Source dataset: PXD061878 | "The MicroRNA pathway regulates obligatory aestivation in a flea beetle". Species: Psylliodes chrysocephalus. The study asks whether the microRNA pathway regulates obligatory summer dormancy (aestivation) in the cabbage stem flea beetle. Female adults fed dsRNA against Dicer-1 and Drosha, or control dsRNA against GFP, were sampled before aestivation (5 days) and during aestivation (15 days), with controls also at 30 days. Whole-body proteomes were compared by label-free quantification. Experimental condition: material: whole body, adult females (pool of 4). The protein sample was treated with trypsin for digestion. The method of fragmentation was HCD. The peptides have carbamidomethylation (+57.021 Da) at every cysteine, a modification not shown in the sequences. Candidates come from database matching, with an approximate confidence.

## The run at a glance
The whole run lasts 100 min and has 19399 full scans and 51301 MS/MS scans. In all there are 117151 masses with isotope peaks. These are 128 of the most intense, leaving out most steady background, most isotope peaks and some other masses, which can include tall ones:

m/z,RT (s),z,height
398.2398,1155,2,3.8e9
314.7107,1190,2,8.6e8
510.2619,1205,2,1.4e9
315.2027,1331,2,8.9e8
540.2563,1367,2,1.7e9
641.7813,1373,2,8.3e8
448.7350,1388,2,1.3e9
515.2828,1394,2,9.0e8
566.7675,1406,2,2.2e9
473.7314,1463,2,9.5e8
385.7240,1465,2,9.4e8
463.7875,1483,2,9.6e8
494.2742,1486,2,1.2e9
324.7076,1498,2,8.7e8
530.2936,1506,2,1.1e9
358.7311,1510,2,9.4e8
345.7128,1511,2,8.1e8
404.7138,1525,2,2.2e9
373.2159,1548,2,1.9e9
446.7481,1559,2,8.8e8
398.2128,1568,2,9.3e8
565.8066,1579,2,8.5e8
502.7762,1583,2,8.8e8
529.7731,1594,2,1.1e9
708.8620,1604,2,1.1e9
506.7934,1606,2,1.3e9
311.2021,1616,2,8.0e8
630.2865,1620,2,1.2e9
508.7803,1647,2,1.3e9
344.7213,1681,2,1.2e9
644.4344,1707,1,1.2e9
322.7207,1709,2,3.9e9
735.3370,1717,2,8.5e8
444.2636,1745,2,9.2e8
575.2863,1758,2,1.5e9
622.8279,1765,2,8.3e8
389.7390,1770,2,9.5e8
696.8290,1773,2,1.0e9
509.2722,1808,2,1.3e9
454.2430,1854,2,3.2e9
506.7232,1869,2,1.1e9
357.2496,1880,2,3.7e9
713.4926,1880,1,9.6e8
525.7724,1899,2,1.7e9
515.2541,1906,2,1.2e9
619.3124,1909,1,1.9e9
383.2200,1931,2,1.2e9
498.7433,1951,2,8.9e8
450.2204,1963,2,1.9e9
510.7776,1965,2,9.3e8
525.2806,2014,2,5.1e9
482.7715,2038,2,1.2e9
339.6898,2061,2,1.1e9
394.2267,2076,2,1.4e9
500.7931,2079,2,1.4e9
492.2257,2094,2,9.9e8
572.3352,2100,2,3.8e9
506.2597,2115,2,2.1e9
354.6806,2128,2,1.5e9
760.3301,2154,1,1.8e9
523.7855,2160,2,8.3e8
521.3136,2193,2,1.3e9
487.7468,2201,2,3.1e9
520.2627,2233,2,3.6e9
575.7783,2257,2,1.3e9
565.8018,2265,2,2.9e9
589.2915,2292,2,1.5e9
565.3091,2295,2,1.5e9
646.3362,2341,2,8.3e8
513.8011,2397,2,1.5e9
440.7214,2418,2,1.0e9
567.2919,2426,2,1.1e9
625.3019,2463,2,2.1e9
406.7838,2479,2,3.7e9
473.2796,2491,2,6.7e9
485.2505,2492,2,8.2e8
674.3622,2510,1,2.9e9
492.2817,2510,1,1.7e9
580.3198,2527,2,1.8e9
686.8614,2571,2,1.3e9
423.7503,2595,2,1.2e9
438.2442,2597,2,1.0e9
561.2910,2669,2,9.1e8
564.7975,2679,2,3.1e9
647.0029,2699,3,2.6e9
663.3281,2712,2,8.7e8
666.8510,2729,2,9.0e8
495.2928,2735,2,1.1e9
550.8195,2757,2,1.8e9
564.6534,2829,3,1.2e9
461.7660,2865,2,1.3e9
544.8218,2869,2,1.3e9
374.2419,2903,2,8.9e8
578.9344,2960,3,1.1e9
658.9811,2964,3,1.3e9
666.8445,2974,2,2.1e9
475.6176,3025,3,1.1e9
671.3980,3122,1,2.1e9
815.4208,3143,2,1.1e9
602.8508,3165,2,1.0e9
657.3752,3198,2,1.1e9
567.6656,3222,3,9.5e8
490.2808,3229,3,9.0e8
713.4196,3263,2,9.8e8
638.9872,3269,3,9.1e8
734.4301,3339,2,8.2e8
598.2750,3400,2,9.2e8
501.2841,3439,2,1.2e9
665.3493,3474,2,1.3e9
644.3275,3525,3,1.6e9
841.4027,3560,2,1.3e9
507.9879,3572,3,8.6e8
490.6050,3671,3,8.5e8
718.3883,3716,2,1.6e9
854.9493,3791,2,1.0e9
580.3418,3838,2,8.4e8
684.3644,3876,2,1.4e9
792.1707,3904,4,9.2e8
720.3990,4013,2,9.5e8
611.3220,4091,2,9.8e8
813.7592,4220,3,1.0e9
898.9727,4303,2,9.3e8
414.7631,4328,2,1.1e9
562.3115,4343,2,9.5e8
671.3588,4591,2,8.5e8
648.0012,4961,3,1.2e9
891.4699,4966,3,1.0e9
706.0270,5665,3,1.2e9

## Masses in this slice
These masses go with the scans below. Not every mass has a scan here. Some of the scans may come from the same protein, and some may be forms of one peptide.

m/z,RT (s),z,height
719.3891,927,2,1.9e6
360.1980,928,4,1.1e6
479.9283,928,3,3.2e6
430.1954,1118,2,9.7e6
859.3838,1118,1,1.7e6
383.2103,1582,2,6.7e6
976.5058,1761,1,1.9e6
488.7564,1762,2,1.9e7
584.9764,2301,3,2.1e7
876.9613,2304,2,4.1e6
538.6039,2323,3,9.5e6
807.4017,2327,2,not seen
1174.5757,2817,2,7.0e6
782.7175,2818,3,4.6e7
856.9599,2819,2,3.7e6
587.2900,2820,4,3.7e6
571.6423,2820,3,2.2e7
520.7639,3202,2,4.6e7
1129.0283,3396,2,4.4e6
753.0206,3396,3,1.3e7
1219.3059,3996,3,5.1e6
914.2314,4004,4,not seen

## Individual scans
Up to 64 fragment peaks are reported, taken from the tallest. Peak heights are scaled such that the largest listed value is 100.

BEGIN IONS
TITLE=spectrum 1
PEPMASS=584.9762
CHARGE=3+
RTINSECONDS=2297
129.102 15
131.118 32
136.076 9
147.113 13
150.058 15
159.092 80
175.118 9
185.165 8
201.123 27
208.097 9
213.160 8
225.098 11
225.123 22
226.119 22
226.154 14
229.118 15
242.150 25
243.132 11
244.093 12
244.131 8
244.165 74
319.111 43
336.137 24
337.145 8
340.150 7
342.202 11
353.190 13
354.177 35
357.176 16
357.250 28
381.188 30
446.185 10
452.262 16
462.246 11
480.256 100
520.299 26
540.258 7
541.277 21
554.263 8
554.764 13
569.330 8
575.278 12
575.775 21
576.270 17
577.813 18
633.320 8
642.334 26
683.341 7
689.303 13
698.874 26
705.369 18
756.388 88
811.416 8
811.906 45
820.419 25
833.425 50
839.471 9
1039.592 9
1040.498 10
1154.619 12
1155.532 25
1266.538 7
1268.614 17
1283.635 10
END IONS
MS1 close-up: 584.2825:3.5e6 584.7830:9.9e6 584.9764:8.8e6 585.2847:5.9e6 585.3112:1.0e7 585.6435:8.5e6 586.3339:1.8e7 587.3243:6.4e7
Peptide call: IQDLEDSLNRPDLPK
Probability correct: 0.99
Other candidates: nothing close
From: Titin (PSYICH_LOCUS13344, A0A9P0D1M7)
Ion assignments:
129.102,y1-H2O
147.113,y1
225.123,b2-NH3
226.154,y2-H2O
242.150,b2
244.165,y2
340.150,b3-NH3
357.176,b3
357.250,y3
520.299,y9^2
569.330,y5
577.813,y10^2
642.334,y11^2
698.874,y12^2
756.388,y13^2
811.416,y14-H2O^2
811.906,y14-NH3^2
820.419,y14^2
839.471,y7
1039.592,y9
1154.619,y10

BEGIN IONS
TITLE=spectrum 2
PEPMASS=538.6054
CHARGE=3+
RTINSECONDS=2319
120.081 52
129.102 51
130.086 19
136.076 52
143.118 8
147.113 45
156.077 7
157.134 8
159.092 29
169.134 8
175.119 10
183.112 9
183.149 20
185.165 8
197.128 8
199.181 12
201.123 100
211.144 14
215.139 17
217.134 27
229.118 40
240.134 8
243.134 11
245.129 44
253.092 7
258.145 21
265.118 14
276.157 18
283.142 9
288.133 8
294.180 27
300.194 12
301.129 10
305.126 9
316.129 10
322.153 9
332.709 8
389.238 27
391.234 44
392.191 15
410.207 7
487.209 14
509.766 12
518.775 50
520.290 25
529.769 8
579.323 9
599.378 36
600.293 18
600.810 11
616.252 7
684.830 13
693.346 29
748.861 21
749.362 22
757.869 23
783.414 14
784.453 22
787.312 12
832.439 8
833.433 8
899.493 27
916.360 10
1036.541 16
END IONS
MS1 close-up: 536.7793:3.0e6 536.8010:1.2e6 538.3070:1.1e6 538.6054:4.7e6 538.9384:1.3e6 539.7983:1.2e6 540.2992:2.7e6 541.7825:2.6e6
Peptide call: VEWYHN[Deamidated]GQPILEK
Probability correct: 0.99
Other candidates: nothing close
From: Titin (PSYICH_LOCUS13344, A0A9P0D1M7)
Ion assignments:
129.102,y1-H2O
130.086,y1-NH3
136.076,Imm-Y
147.113,y1
159.092,Imm-W
183.149,PI-CO internal
201.123,a2
211.144,PI internal
215.139,LE-CO internal
229.118,b2
243.134,LE internal
253.092,HN[Deamidated] internal
258.145,y2-H2O
276.157,y2
283.142,GQP internal
288.133,EW-CO internal
300.194,y5^2
301.129,YH internal
316.129,EW internal
389.238,y3
487.209,WYH internal
509.766,y9-H2O^2
518.775,y9^2
599.378,y5
616.252,EWYH internal
684.830,y11-NH3^2
693.346,y11^2
748.861,y12-H2O^2
749.362,y12-NH3^2
757.869,y12^2
784.453,y7
899.493,y8
1036.541,y9

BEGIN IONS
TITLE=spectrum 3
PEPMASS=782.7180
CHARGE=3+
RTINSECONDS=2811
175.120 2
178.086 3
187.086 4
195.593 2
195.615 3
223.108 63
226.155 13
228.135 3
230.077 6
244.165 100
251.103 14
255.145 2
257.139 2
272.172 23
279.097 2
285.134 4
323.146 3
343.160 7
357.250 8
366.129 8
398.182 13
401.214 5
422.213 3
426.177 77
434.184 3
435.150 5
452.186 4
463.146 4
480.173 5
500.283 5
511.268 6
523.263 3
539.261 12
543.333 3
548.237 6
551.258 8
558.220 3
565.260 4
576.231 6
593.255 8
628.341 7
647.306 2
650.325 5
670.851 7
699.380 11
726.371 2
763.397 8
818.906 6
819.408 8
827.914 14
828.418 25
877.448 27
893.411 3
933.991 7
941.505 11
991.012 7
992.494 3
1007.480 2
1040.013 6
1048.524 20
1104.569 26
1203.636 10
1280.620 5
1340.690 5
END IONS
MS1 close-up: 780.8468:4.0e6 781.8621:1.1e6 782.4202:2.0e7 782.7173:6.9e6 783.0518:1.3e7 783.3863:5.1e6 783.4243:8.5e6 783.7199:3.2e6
Peptide call: SYDNLVEGQHVYLEAQVEPR
Probability correct: 0.99
Other candidates: nothing close
From: Titin (PSYICH_LOCUS13344, A0A9P0D1M7)
Ion assignments:
175.120,y1
223.108,a2
228.135,NL internal
230.077,DN internal
251.103,b2
255.145,y2-NH3
272.172,y2
279.097,YD internal
323.146,GQH internal
343.160,DNL internal
366.129,b3
401.214,y3
422.213,GQHV internal
452.186,EGQH internal
463.146,b4-NH3
480.173,b4
500.283,y4
565.260,a5
576.231,b5-NH3
593.255,b5
628.341,y5
670.851,y11^2
699.380,y6
726.371,y12-NH3^2
763.397,y13^2
818.906,y14-H2O^2
819.408,y14-H2O^2 isotope
827.914,y14^2
828.418,y7
877.448,y15^2
933.991,y16^2
941.505,y8
991.012,y17^2
1040.013,y18-NH3^2
1048.524,y18^2
1104.569,y9
1203.636,y10
1340.690,y11

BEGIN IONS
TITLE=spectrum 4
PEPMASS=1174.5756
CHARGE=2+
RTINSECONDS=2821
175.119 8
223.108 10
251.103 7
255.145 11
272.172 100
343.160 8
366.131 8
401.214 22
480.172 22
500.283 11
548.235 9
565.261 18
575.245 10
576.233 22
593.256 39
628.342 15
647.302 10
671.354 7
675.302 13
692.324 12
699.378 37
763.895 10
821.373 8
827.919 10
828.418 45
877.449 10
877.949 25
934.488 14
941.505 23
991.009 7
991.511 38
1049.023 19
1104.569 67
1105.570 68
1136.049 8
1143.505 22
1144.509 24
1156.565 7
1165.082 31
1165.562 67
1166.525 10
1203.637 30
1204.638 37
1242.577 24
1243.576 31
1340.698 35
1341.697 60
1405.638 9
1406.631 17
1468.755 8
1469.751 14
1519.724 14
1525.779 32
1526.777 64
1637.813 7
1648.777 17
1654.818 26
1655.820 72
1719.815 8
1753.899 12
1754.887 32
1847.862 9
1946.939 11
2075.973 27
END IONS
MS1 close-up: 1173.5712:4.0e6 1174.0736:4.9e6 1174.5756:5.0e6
Peptide call: SYDNLVEGQHVYLEAQVEPR as its M+2 isotope
Probability correct: 0.99
Other candidates: nothing close
From: Titin (PSYICH_LOCUS13344, A0A9P0D1M7)
Ion assignments:
175.119,y1
223.108,a2
251.103,b2
255.145,y2-NH3
272.172,y2
343.160,DNL internal
366.131,b3
401.214,y3
480.172,b4
500.283,y4
565.261,a5
575.245,b5-H2O
576.233,b5-NH3
593.256,b5
628.342,y5
675.302,b6-NH3
692.324,b6
699.378,y6
821.373,b7
827.919,y14^2
828.418,y7
877.449,y15^2
877.949,y15^2 isotope
941.505,y8
991.009,y17^2
991.511,y17^2 isotope
1104.569,y9
1105.570,y9 isotope
1143.505,b10
1144.509,b10 isotope
1203.637,y10
1204.638,y10 isotope
1242.577,b11
1243.576,b11 isotope
1340.698,y11
1341.697,y11 isotope
1405.638,b12
1406.631,b12 isotope
1468.755,y12
1469.751,y12 isotope
1525.779,y13
1526.777,y13 isotope
1654.818,y14
1655.820,y14 isotope
1753.899,y15

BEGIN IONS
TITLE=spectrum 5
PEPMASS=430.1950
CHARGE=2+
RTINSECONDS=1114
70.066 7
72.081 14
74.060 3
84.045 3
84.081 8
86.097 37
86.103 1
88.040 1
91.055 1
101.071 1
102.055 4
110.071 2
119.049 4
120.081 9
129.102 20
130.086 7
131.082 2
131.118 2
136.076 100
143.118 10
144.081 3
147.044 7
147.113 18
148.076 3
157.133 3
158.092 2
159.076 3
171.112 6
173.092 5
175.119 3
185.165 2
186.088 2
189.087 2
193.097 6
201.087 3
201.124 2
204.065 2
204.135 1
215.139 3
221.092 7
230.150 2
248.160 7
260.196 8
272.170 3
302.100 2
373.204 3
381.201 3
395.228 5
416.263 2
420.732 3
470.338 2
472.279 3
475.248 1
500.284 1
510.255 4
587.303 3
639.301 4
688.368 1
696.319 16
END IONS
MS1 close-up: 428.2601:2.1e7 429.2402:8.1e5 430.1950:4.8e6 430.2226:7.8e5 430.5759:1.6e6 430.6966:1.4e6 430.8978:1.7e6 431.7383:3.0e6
Peptide call: YGEDFTK
Probability correct: 0.99
Other candidates: nothing close
From: Titin (PSYICH_LOCUS13344, A0A9P0D1M7)
Ion assignments:
74.060,Imm-T
84.045,Imm-E-H2O
84.081,Imm-K-NH3
88.040,Imm-D
102.055,Imm-E
120.081,Imm-F
129.102,y1-H2O
130.086,y1-NH3
136.076,Imm-Y
147.113,y1
193.097,a2
221.092,b2
230.150,y2-H2O
248.160,y2
302.100,GED internal
395.228,y3
510.255,y4
639.301,y5
696.319,y6

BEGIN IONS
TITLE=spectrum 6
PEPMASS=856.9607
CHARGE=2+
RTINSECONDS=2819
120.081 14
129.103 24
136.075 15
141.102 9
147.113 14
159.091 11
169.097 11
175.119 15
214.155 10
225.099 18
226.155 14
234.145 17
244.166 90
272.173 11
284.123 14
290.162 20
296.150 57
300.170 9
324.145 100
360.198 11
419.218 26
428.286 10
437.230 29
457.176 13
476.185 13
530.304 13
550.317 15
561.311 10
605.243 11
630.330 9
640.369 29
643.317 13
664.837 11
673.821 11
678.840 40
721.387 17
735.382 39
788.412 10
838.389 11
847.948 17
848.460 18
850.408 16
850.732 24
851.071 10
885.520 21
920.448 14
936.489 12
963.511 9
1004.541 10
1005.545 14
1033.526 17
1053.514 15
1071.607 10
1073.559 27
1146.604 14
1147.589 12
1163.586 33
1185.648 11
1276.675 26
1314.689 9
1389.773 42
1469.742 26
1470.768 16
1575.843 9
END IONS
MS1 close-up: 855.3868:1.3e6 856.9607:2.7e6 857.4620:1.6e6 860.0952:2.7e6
Peptide call: HWLLGDTLHPDAIPK
Probability correct: 0.99
Other candidates: nothing close
From: Titin (PSYICH_LOCUS13344, A0A9P0D1M7)
Ion assignments:
129.103,y1-H2O
147.113,y1
159.091,Imm-W
226.155,y2-H2O
244.166,y2
284.123,PDA internal
296.150,a2
300.170,WL internal
324.145,b2
419.218,b3-H2O
428.286,y4
437.230,b3
550.317,b4
630.330,y12-NH3^2
640.369,y6
643.317,b11^2
678.840,b12^2
735.382,b13^2
847.948,parent-H2O^2
848.460,parent-NH3^2
936.489,b8
1073.559,b9
1163.586,y11
1276.675,y12
1389.773,y13
1469.742,b13
1575.843,y14

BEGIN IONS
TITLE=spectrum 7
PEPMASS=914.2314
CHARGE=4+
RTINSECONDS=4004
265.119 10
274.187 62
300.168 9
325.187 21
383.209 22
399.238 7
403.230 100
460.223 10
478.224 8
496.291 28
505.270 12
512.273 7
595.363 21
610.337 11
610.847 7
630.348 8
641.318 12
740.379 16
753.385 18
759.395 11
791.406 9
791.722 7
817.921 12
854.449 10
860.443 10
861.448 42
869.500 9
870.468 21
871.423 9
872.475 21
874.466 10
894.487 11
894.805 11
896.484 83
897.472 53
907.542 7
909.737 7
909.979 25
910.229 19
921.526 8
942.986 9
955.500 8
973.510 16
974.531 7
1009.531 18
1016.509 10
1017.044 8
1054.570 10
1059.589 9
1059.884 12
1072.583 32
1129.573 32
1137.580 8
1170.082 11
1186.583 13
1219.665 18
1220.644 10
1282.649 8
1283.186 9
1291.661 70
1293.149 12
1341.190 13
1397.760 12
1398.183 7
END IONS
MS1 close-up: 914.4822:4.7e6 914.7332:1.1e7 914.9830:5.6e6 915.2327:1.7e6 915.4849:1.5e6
Peptide call: EYGKPVWIVPLNPEFHLTEGQPLHLEGTVEPK
Probability correct: 0.99
Other candidates: nothing close
From: Titin (PSYICH_LOCUS13344, A0A9P0D1M7)
Ion assignments:
265.119,a2
300.168,WI internal
325.187,PLN internal
383.209,PVW internal
399.238,VWI internal
460.223,b4-H2O
478.224,b4
496.291,PVWI internal
505.270,y9^2
595.363,PVWIV internal
610.337,y11^2
630.348,y6
753.385,y20^3
759.395,y7
791.406,y21^3
817.921,y15^2
854.449,y8-H2O
860.443,b7
861.448,y23^3
872.475,y8
874.466,y16^2
909.737,parent-H2O^4
909.979,parent-NH3^4
910.229,parent-NH3^4 isotope
942.986,y17^2
955.500,b8-H2O
973.510,b8
1009.531,y9
1016.509,y18^2
1054.570,b9-H2O
1072.583,b9
1129.573,y20^2
1137.580,b30^3
1186.583,y21^2
1219.665,y11
1282.649,y23-H2O^2
1291.661,y23^2
1341.190,y24^2
1397.760,y25^2

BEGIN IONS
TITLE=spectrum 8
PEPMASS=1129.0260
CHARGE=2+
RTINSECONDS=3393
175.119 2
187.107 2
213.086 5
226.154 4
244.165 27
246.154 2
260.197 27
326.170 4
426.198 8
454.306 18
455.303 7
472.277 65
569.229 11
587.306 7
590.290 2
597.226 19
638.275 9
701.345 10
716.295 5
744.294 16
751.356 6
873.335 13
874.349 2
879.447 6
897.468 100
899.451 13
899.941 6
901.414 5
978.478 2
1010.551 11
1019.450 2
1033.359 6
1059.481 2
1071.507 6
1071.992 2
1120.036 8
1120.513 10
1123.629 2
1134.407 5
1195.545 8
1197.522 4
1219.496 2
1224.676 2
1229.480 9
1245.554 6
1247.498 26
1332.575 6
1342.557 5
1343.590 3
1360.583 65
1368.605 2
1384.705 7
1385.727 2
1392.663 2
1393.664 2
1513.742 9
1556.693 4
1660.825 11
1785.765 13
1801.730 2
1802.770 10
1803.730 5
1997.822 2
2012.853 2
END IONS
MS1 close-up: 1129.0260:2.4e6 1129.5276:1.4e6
Peptide call: DGESAHFECTLIPVNDPDLK
Probability correct: 0.99
Other candidates: nothing close
From: Titin (PSYICH_LOCUS13344, A0A9P0D1M7)
Ion assignments:
213.086,DP internal
260.197,y2
326.170,PDL internal
426.198,PVND internal
472.277,y4
569.229,a6
587.306,y5
597.226,b6
638.275,PVNDPD internal
701.345,y6
716.295,a7
744.294,b7
873.335,b8
879.447,y8-H2O
897.468,y8
899.451,y15^2
978.478,y17^2
1010.551,y9
1033.359,b9
1071.507,y19^2
1120.036,parent-H2O^2
1120.513,parent-NH3^2
1123.629,y10
1134.407,b10
1219.496,a11
1224.676,y11
1229.480,b11-H2O
1247.498,b11
1342.557,b12-H2O
1360.583,b12
1384.705,y12
1513.742,y13
1556.693,b14
1660.825,y14
1785.765,b16
1997.822,b18

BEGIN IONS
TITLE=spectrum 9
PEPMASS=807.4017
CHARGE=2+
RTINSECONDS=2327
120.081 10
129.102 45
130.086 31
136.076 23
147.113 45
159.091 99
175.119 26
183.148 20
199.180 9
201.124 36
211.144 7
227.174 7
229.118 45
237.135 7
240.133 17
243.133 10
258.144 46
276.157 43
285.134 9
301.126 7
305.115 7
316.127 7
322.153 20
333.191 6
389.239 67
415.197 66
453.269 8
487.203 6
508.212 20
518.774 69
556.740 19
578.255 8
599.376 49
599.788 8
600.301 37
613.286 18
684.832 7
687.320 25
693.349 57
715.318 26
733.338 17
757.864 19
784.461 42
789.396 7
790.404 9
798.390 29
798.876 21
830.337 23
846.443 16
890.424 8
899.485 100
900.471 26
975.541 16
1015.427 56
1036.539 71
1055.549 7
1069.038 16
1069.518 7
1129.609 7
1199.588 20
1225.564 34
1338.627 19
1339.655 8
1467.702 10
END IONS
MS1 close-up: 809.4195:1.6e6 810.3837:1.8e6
Same neutral mass as scan 2, in a different charge state and at about the same time. Recurring here: that scan's y3, y5, y7, y8, y9, y9^2, y11^2 and y12^2.
Peptide call: VEWYHN[Deamidated]GQPILEK
Probability correct: 0.99
Other candidates: nothing close
From: Titin (PSYICH_LOCUS13344, A0A9P0D1M7)
Ion assignments:
129.102,y1-H2O
130.086,y1-NH3
136.076,Imm-Y
147.113,y1
159.091,Imm-W
183.148,PI-CO internal
199.180,IL-CO internal
201.124,a2
211.144,PI internal
227.174,IL internal
229.118,b2
243.133,LE internal
258.144,y2-H2O
276.157,y2
316.127,EW internal
389.239,y3
415.197,b3
453.269,PILE internal
508.212,b8^2
518.774,y9^2
556.740,b9^2
578.255,b4
599.376,y5
600.301,y10^2
613.286,b10^2
684.832,y11-NH3^2
687.320,a5
693.349,y11^2
715.318,b5
757.864,y12^2
784.461,y7
798.390,parent-H2O^2
798.876,parent-NH3^2
830.337,b6
899.485,y8
1015.427,b8
1036.539,y9
1199.588,y10
1225.564,b10
1338.627,b11
1467.702,b12

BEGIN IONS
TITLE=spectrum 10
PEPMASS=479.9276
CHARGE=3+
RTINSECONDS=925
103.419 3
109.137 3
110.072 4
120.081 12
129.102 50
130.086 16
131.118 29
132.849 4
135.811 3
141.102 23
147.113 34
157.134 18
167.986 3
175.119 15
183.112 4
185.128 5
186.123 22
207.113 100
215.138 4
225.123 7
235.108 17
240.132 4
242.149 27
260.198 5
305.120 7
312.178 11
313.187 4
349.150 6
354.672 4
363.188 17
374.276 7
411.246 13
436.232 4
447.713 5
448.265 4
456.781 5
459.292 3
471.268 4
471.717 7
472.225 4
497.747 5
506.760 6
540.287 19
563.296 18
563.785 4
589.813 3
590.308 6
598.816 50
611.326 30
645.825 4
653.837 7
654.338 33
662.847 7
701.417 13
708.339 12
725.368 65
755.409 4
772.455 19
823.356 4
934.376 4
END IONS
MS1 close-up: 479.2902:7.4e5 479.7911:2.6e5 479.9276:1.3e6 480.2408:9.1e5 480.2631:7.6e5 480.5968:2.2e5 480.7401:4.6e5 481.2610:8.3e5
Peptide call: LQALEQHEDVKK
Probability correct: 0.99
Other candidates: nothing close
From: Titin (PSYICH_LOCUS13344, A0A9P0D1M7)
Ion assignments:
110.072,Imm-H
129.102,y1-H2O
130.086,y1-NH3
147.113,y1
225.123,b2-NH3
242.149,b2
313.187,b3
374.276,y3
497.747,y8-H2O^2
506.760,y8^2
563.296,y9^2
589.813,y10-H2O^2
590.308,y10-NH3^2
598.816,y10^2
653.837,y11-H2O^2
654.338,y11-NH3^2
662.847,y11^2
755.409,y6

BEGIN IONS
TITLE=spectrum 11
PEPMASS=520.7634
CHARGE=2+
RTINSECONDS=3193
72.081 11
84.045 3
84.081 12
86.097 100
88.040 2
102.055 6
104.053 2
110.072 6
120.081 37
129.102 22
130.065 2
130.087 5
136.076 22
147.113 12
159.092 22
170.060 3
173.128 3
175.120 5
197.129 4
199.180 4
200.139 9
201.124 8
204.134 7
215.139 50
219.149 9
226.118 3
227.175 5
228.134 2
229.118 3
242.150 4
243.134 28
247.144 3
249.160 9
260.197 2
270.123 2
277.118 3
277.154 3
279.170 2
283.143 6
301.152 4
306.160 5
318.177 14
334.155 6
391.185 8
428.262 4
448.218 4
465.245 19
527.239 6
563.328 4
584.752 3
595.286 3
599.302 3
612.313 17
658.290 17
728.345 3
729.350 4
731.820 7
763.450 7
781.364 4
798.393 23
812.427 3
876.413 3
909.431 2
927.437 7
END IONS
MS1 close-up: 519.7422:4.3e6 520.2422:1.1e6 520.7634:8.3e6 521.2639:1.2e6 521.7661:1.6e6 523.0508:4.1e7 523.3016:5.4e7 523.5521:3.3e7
Peptide call: IEWFFNGK
Probability correct: 0.99
Other candidates: nothing close
From: Titin (PSYICH_LOCUS13344, A0A9P0D1M7)
Ion assignments:
84.045,Imm-E-H2O
84.081,Imm-K-NH3
86.097,Imm-L/I
102.055,Imm-E
120.081,Imm-F
129.102,y1-H2O
130.087,y1-NH3
147.113,y1
159.092,Imm-W
204.134,y2
215.139,a2
243.134,b2
301.152,y3-NH3
306.160,WF-CO internal
318.177,y3
334.155,WF internal
391.185,y6-NH3^2
448.218,y4-NH3
465.245,y4
595.286,y5-NH3
612.313,y5
781.364,y6-NH3
798.393,y6
909.431,y7-H2O
927.437,y7

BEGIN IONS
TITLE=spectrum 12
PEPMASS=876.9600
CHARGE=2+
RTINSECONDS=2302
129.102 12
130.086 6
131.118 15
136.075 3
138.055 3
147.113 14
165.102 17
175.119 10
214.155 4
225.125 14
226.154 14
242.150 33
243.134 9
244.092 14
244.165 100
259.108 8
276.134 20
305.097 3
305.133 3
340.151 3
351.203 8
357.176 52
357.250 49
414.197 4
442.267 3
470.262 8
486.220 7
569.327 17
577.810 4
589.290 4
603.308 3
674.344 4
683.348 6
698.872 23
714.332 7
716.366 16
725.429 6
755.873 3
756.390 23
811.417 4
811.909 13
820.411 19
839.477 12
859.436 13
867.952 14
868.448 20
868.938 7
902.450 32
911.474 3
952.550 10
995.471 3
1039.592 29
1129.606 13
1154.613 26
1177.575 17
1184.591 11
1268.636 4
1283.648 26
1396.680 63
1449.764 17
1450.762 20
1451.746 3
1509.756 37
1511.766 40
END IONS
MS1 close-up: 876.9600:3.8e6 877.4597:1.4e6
The same neutral mass as scan 1, in a different charge state and at about the same time. Recurring here: that scan's y5, y7, y9, y10, y10^2, y12^2, y13^2 and y14^2.
Peptide call: IQDLEDSLNRPDLPK
Probability correct: 0.99
Other candidates: nothing close
From: Titin (PSYICH_LOCUS13344, A0A9P0D1M7)
Ion assignments:
129.102,y1-H2O
130.086,y1-NH3
147.113,y1
214.155,a2
225.125,b2-NH3
226.154,y2-H2O
242.150,b2
243.134,LE internal
244.092,QD internal
244.165,y2
340.151,b3-NH3
357.176,b3
357.250,y3
442.267,a4
470.262,b4
486.220,QDLE internal
569.327,y5
577.810,y10^2
698.872,y12^2
714.332,b6
725.429,y6
756.390,y13^2
811.417,y14-H2O^2
811.909,y14-NH3^2
820.411,y14^2
839.477,y7
867.952,parent-H2O^2
868.448,parent-NH3^2
952.550,y8
1039.592,y9
1154.613,y10
1184.591,b10
1283.648,y11
1396.680,b12
1509.756,b13
1511.766,y13

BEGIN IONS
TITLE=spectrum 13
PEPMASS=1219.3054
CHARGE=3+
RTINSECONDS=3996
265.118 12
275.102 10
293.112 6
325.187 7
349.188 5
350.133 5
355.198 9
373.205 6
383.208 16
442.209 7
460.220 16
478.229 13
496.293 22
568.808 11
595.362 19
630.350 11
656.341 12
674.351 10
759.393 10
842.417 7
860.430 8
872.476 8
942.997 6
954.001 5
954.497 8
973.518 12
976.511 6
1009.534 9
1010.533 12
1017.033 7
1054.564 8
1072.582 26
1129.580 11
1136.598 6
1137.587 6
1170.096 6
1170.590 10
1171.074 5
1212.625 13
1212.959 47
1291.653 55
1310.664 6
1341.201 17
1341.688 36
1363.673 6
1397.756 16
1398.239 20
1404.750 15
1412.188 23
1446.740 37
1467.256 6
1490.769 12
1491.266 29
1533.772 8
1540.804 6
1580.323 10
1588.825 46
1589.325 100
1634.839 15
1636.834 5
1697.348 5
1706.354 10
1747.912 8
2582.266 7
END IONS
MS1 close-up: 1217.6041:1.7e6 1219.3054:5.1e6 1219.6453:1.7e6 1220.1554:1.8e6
Peptide call: EYGKPVWIVPLNPEFHLTEGQPLHLEGTVEPK as its M+2 isotope
Probability correct: 0.85
Other candidates: EYGKPVWIVPLN[Deamidated]PEFHLTEGQPLHLEGTVEPK as its M+1 isotope (0.10)
Either deamidation, or the instrument picked a heavier isotope.
From: Titin (PSYICH_LOCUS13344, A0A9P0D1M7)
Ion assignments for the leading candidate:
265.118,a2
275.102,b2-H2O
293.112,b2
325.187,PLN internal
349.188,YGK internal
350.133,b3
355.198,y3-H2O
373.205,y3
383.208,PVW internal
460.220,b4-H2O
478.229,b4
496.293,PVWI internal
595.362,PVWIV internal
630.350,y6
656.341,b6-H2O
674.351,b6
759.393,y7
842.417,b7-H2O
860.430,b7
872.476,y8
942.997,y17^2
954.001,b16^2
954.497,b16^2 isotope
973.518,b8
1009.534,y9
1010.533,b17^2
1054.564,b9-H2O
1072.582,b9
1129.580,y20^2
1212.625,parent-H2O^3
1212.959,parent-NH3^3
1291.653,y23^2
1341.201,y24^2
1397.756,y25^2
1404.750,y13
1490.769,y26^2
1491.266,y26^2 isotope
1533.772,y14
1580.323,y28-NH3^2
1588.825,y28^2
1589.325,y28^2 isotope
1634.839,y15
1697.348,b30-NH3^2
1747.912,y16

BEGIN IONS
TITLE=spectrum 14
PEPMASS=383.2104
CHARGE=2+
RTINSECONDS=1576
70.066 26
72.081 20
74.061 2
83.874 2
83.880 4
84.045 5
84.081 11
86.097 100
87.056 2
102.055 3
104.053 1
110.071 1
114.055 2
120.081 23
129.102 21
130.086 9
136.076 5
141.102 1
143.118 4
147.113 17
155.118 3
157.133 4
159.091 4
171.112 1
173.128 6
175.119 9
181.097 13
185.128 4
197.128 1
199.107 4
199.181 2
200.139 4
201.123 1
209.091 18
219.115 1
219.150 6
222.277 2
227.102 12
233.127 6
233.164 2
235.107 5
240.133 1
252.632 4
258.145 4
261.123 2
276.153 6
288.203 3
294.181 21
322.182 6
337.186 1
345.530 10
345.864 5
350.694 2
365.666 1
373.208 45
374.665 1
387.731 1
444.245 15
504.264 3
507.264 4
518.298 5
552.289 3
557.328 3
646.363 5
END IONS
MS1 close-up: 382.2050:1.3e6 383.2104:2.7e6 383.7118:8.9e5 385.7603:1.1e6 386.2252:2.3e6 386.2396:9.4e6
Peptide call: [Gln->pyro-Glu]-QPLAPEK
Probability correct: 0.99
Other candidates: nothing close
From: Titin (PSYICH_LOCUS13344, A0A9P0D1M7)
Ion assignments:
70.066,Imm-P
84.045,a1
84.081,Imm-K-NH3
86.097,Imm-L/I
102.055,Imm-E
129.102,y1-H2O
130.086,y1-NH3
147.113,y1
157.133,LA-CO internal
181.097,a2
185.128,LA internal
199.107,PE-CO internal
209.091,b2
227.102,PE internal
258.145,y2-H2O
276.153,y2
294.181,a3
373.208,y3
444.245,y4
557.328,y5

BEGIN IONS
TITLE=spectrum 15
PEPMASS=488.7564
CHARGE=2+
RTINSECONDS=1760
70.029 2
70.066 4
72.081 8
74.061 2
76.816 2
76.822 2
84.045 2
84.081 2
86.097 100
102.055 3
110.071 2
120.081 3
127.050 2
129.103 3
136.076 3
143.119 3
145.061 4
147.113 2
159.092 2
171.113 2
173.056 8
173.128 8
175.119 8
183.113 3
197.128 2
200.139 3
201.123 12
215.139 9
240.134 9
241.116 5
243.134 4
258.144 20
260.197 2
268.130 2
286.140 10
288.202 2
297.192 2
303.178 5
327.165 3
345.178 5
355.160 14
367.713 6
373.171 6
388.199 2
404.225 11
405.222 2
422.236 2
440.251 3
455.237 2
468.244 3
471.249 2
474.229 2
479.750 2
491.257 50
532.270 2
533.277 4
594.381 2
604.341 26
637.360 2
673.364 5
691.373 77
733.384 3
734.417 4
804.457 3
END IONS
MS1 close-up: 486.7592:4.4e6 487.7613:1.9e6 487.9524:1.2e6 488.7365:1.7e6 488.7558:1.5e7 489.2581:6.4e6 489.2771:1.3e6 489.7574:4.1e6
Peptide call: N[Deamidated]GISLSTGAR
Probability correct: 0.99
Other candidates: nothing close
From: Titin (PSYICH_LOCUS13344, A0A9P0D1M7)
Ion assignments:
74.061,Imm-T
86.097,Imm-L/I
143.119,GI-CO internal
145.061,a2
171.113,GI internal
173.056,b2
173.128,IS-CO internal
175.119,y1
183.113,IS-H2O internal
201.123,IS internal
258.144,a3
268.130,b3-H2O
286.140,b3
303.178,y3
345.178,a4
355.160,b4-H2O
373.171,b4
404.225,y4
422.236,y9-H2O^2
468.244,b5-H2O
474.229,y5-NH3
479.750,parent-H2O^2
491.257,y5
604.341,y6
673.364,y7-H2O
691.373,y7
804.457,y8

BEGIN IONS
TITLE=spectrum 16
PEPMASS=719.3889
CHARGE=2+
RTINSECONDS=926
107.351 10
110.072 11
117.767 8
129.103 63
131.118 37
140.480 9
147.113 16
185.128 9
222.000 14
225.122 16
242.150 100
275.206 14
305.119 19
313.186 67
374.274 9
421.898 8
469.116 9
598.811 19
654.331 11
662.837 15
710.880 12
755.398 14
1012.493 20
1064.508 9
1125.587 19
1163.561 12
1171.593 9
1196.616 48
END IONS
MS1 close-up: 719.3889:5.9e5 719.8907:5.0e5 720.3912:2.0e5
Same neutral mass as scan 10, in a different charge state and at about the same time. Recurring here: scan 10's b2, b3, y1, y3, y6, y10^2 and y11^2.
Peptide call: LQALEQHEDVKK
Probability correct: 0.99
Other candidates: nothing close
From: Titin (PSYICH_LOCUS13344, A0A9P0D1M7)
Ion assignments:
110.072,Imm-H
129.103,y1-H2O
147.113,y1
185.128,AL internal
225.122,b2-NH3
242.150,b2
275.206,y2
313.186,b3
374.274,y3
598.811,y10^2
654.331,y11-NH3^2
662.837,y11^2
710.880,parent-NH3^2
755.398,y6
1012.493,y8
1064.508,b9
1125.587,y9
1163.561,b10
1196.616,y10

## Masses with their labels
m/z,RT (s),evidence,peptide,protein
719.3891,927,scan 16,LQALEQHEDVKK,Titin (A0A9P0D1M7)
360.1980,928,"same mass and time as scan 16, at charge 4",LQALEQHEDVKK,Titin (A0A9P0D1M7)
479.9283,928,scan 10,LQALEQHEDVKK,Titin (A0A9P0D1M7)
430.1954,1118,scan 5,YGEDFTK,Titin (A0A9P0D1M7)
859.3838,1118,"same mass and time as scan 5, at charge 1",YGEDFTK,Titin (A0A9P0D1M7)
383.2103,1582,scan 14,[Gln->pyro-Glu]-QPLAPEK,Titin (A0A9P0D1M7)
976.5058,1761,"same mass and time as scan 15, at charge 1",N[Deamidated]GISLSTGAR,Titin (A0A9P0D1M7)
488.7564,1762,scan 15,N[Deamidated]GISLSTGAR,Titin (A0A9P0D1M7)
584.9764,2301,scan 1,IQDLEDSLNRPDLPK,Titin (A0A9P0D1M7)
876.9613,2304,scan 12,IQDLEDSLNRPDLPK,Titin (A0A9P0D1M7)
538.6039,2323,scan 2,VEWYHN[Deamidated]GQPILEK,Titin (A0A9P0D1M7)
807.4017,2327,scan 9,VEWYHN[Deamidated]GQPILEK,Titin (A0A9P0D1M7)
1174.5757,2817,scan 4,SYDNLVEGQHVYLEAQVEPR as its M+2 isotope,Titin (A0A9P0D1M7)
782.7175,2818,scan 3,SYDNLVEGQHVYLEAQVEPR,Titin (A0A9P0D1M7)
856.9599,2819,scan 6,HWLLGDTLHPDAIPK,Titin (A0A9P0D1M7)
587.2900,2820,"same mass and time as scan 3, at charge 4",SYDNLVEGQHVYLEAQVEPR,Titin (A0A9P0D1M7)
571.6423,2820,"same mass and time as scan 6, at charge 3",HWLLGDTLHPDAIPK,Titin (A0A9P0D1M7)
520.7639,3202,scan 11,IEWFFNGK,Titin (A0A9P0D1M7)
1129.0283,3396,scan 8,DGESAHFECTLIPVNDPDLK,Titin (A0A9P0D1M7)
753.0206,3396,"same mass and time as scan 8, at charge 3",DGESAHFECTLIPVNDPDLK,Titin (A0A9P0D1M7)
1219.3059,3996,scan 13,EYGKPVWIVPLNPEFHLTEGQPLHLEGTVEPK as its M+2 isotope,Titin (A0A9P0D1M7)
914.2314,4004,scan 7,EYGKPVWIVPLNPEFHLTEGQPLHLEGTVEPK,Titin (A0A9P0D1M7)

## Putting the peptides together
- Scans 1, 2, 3, 4, 5, 6, 7, 8, 9, 10, 11, 12, 13, 14, 15 and 16: 11 peptides of Titin (PSYICH_LOCUS13344, A0A9P0D1M7). These scans cover residues 2611-2630, 2642-2651, 2699-2725, 2862-2900, 2907-2914, 2987-3001, 3125-3157 and 3192-3198 of its 4818 residues.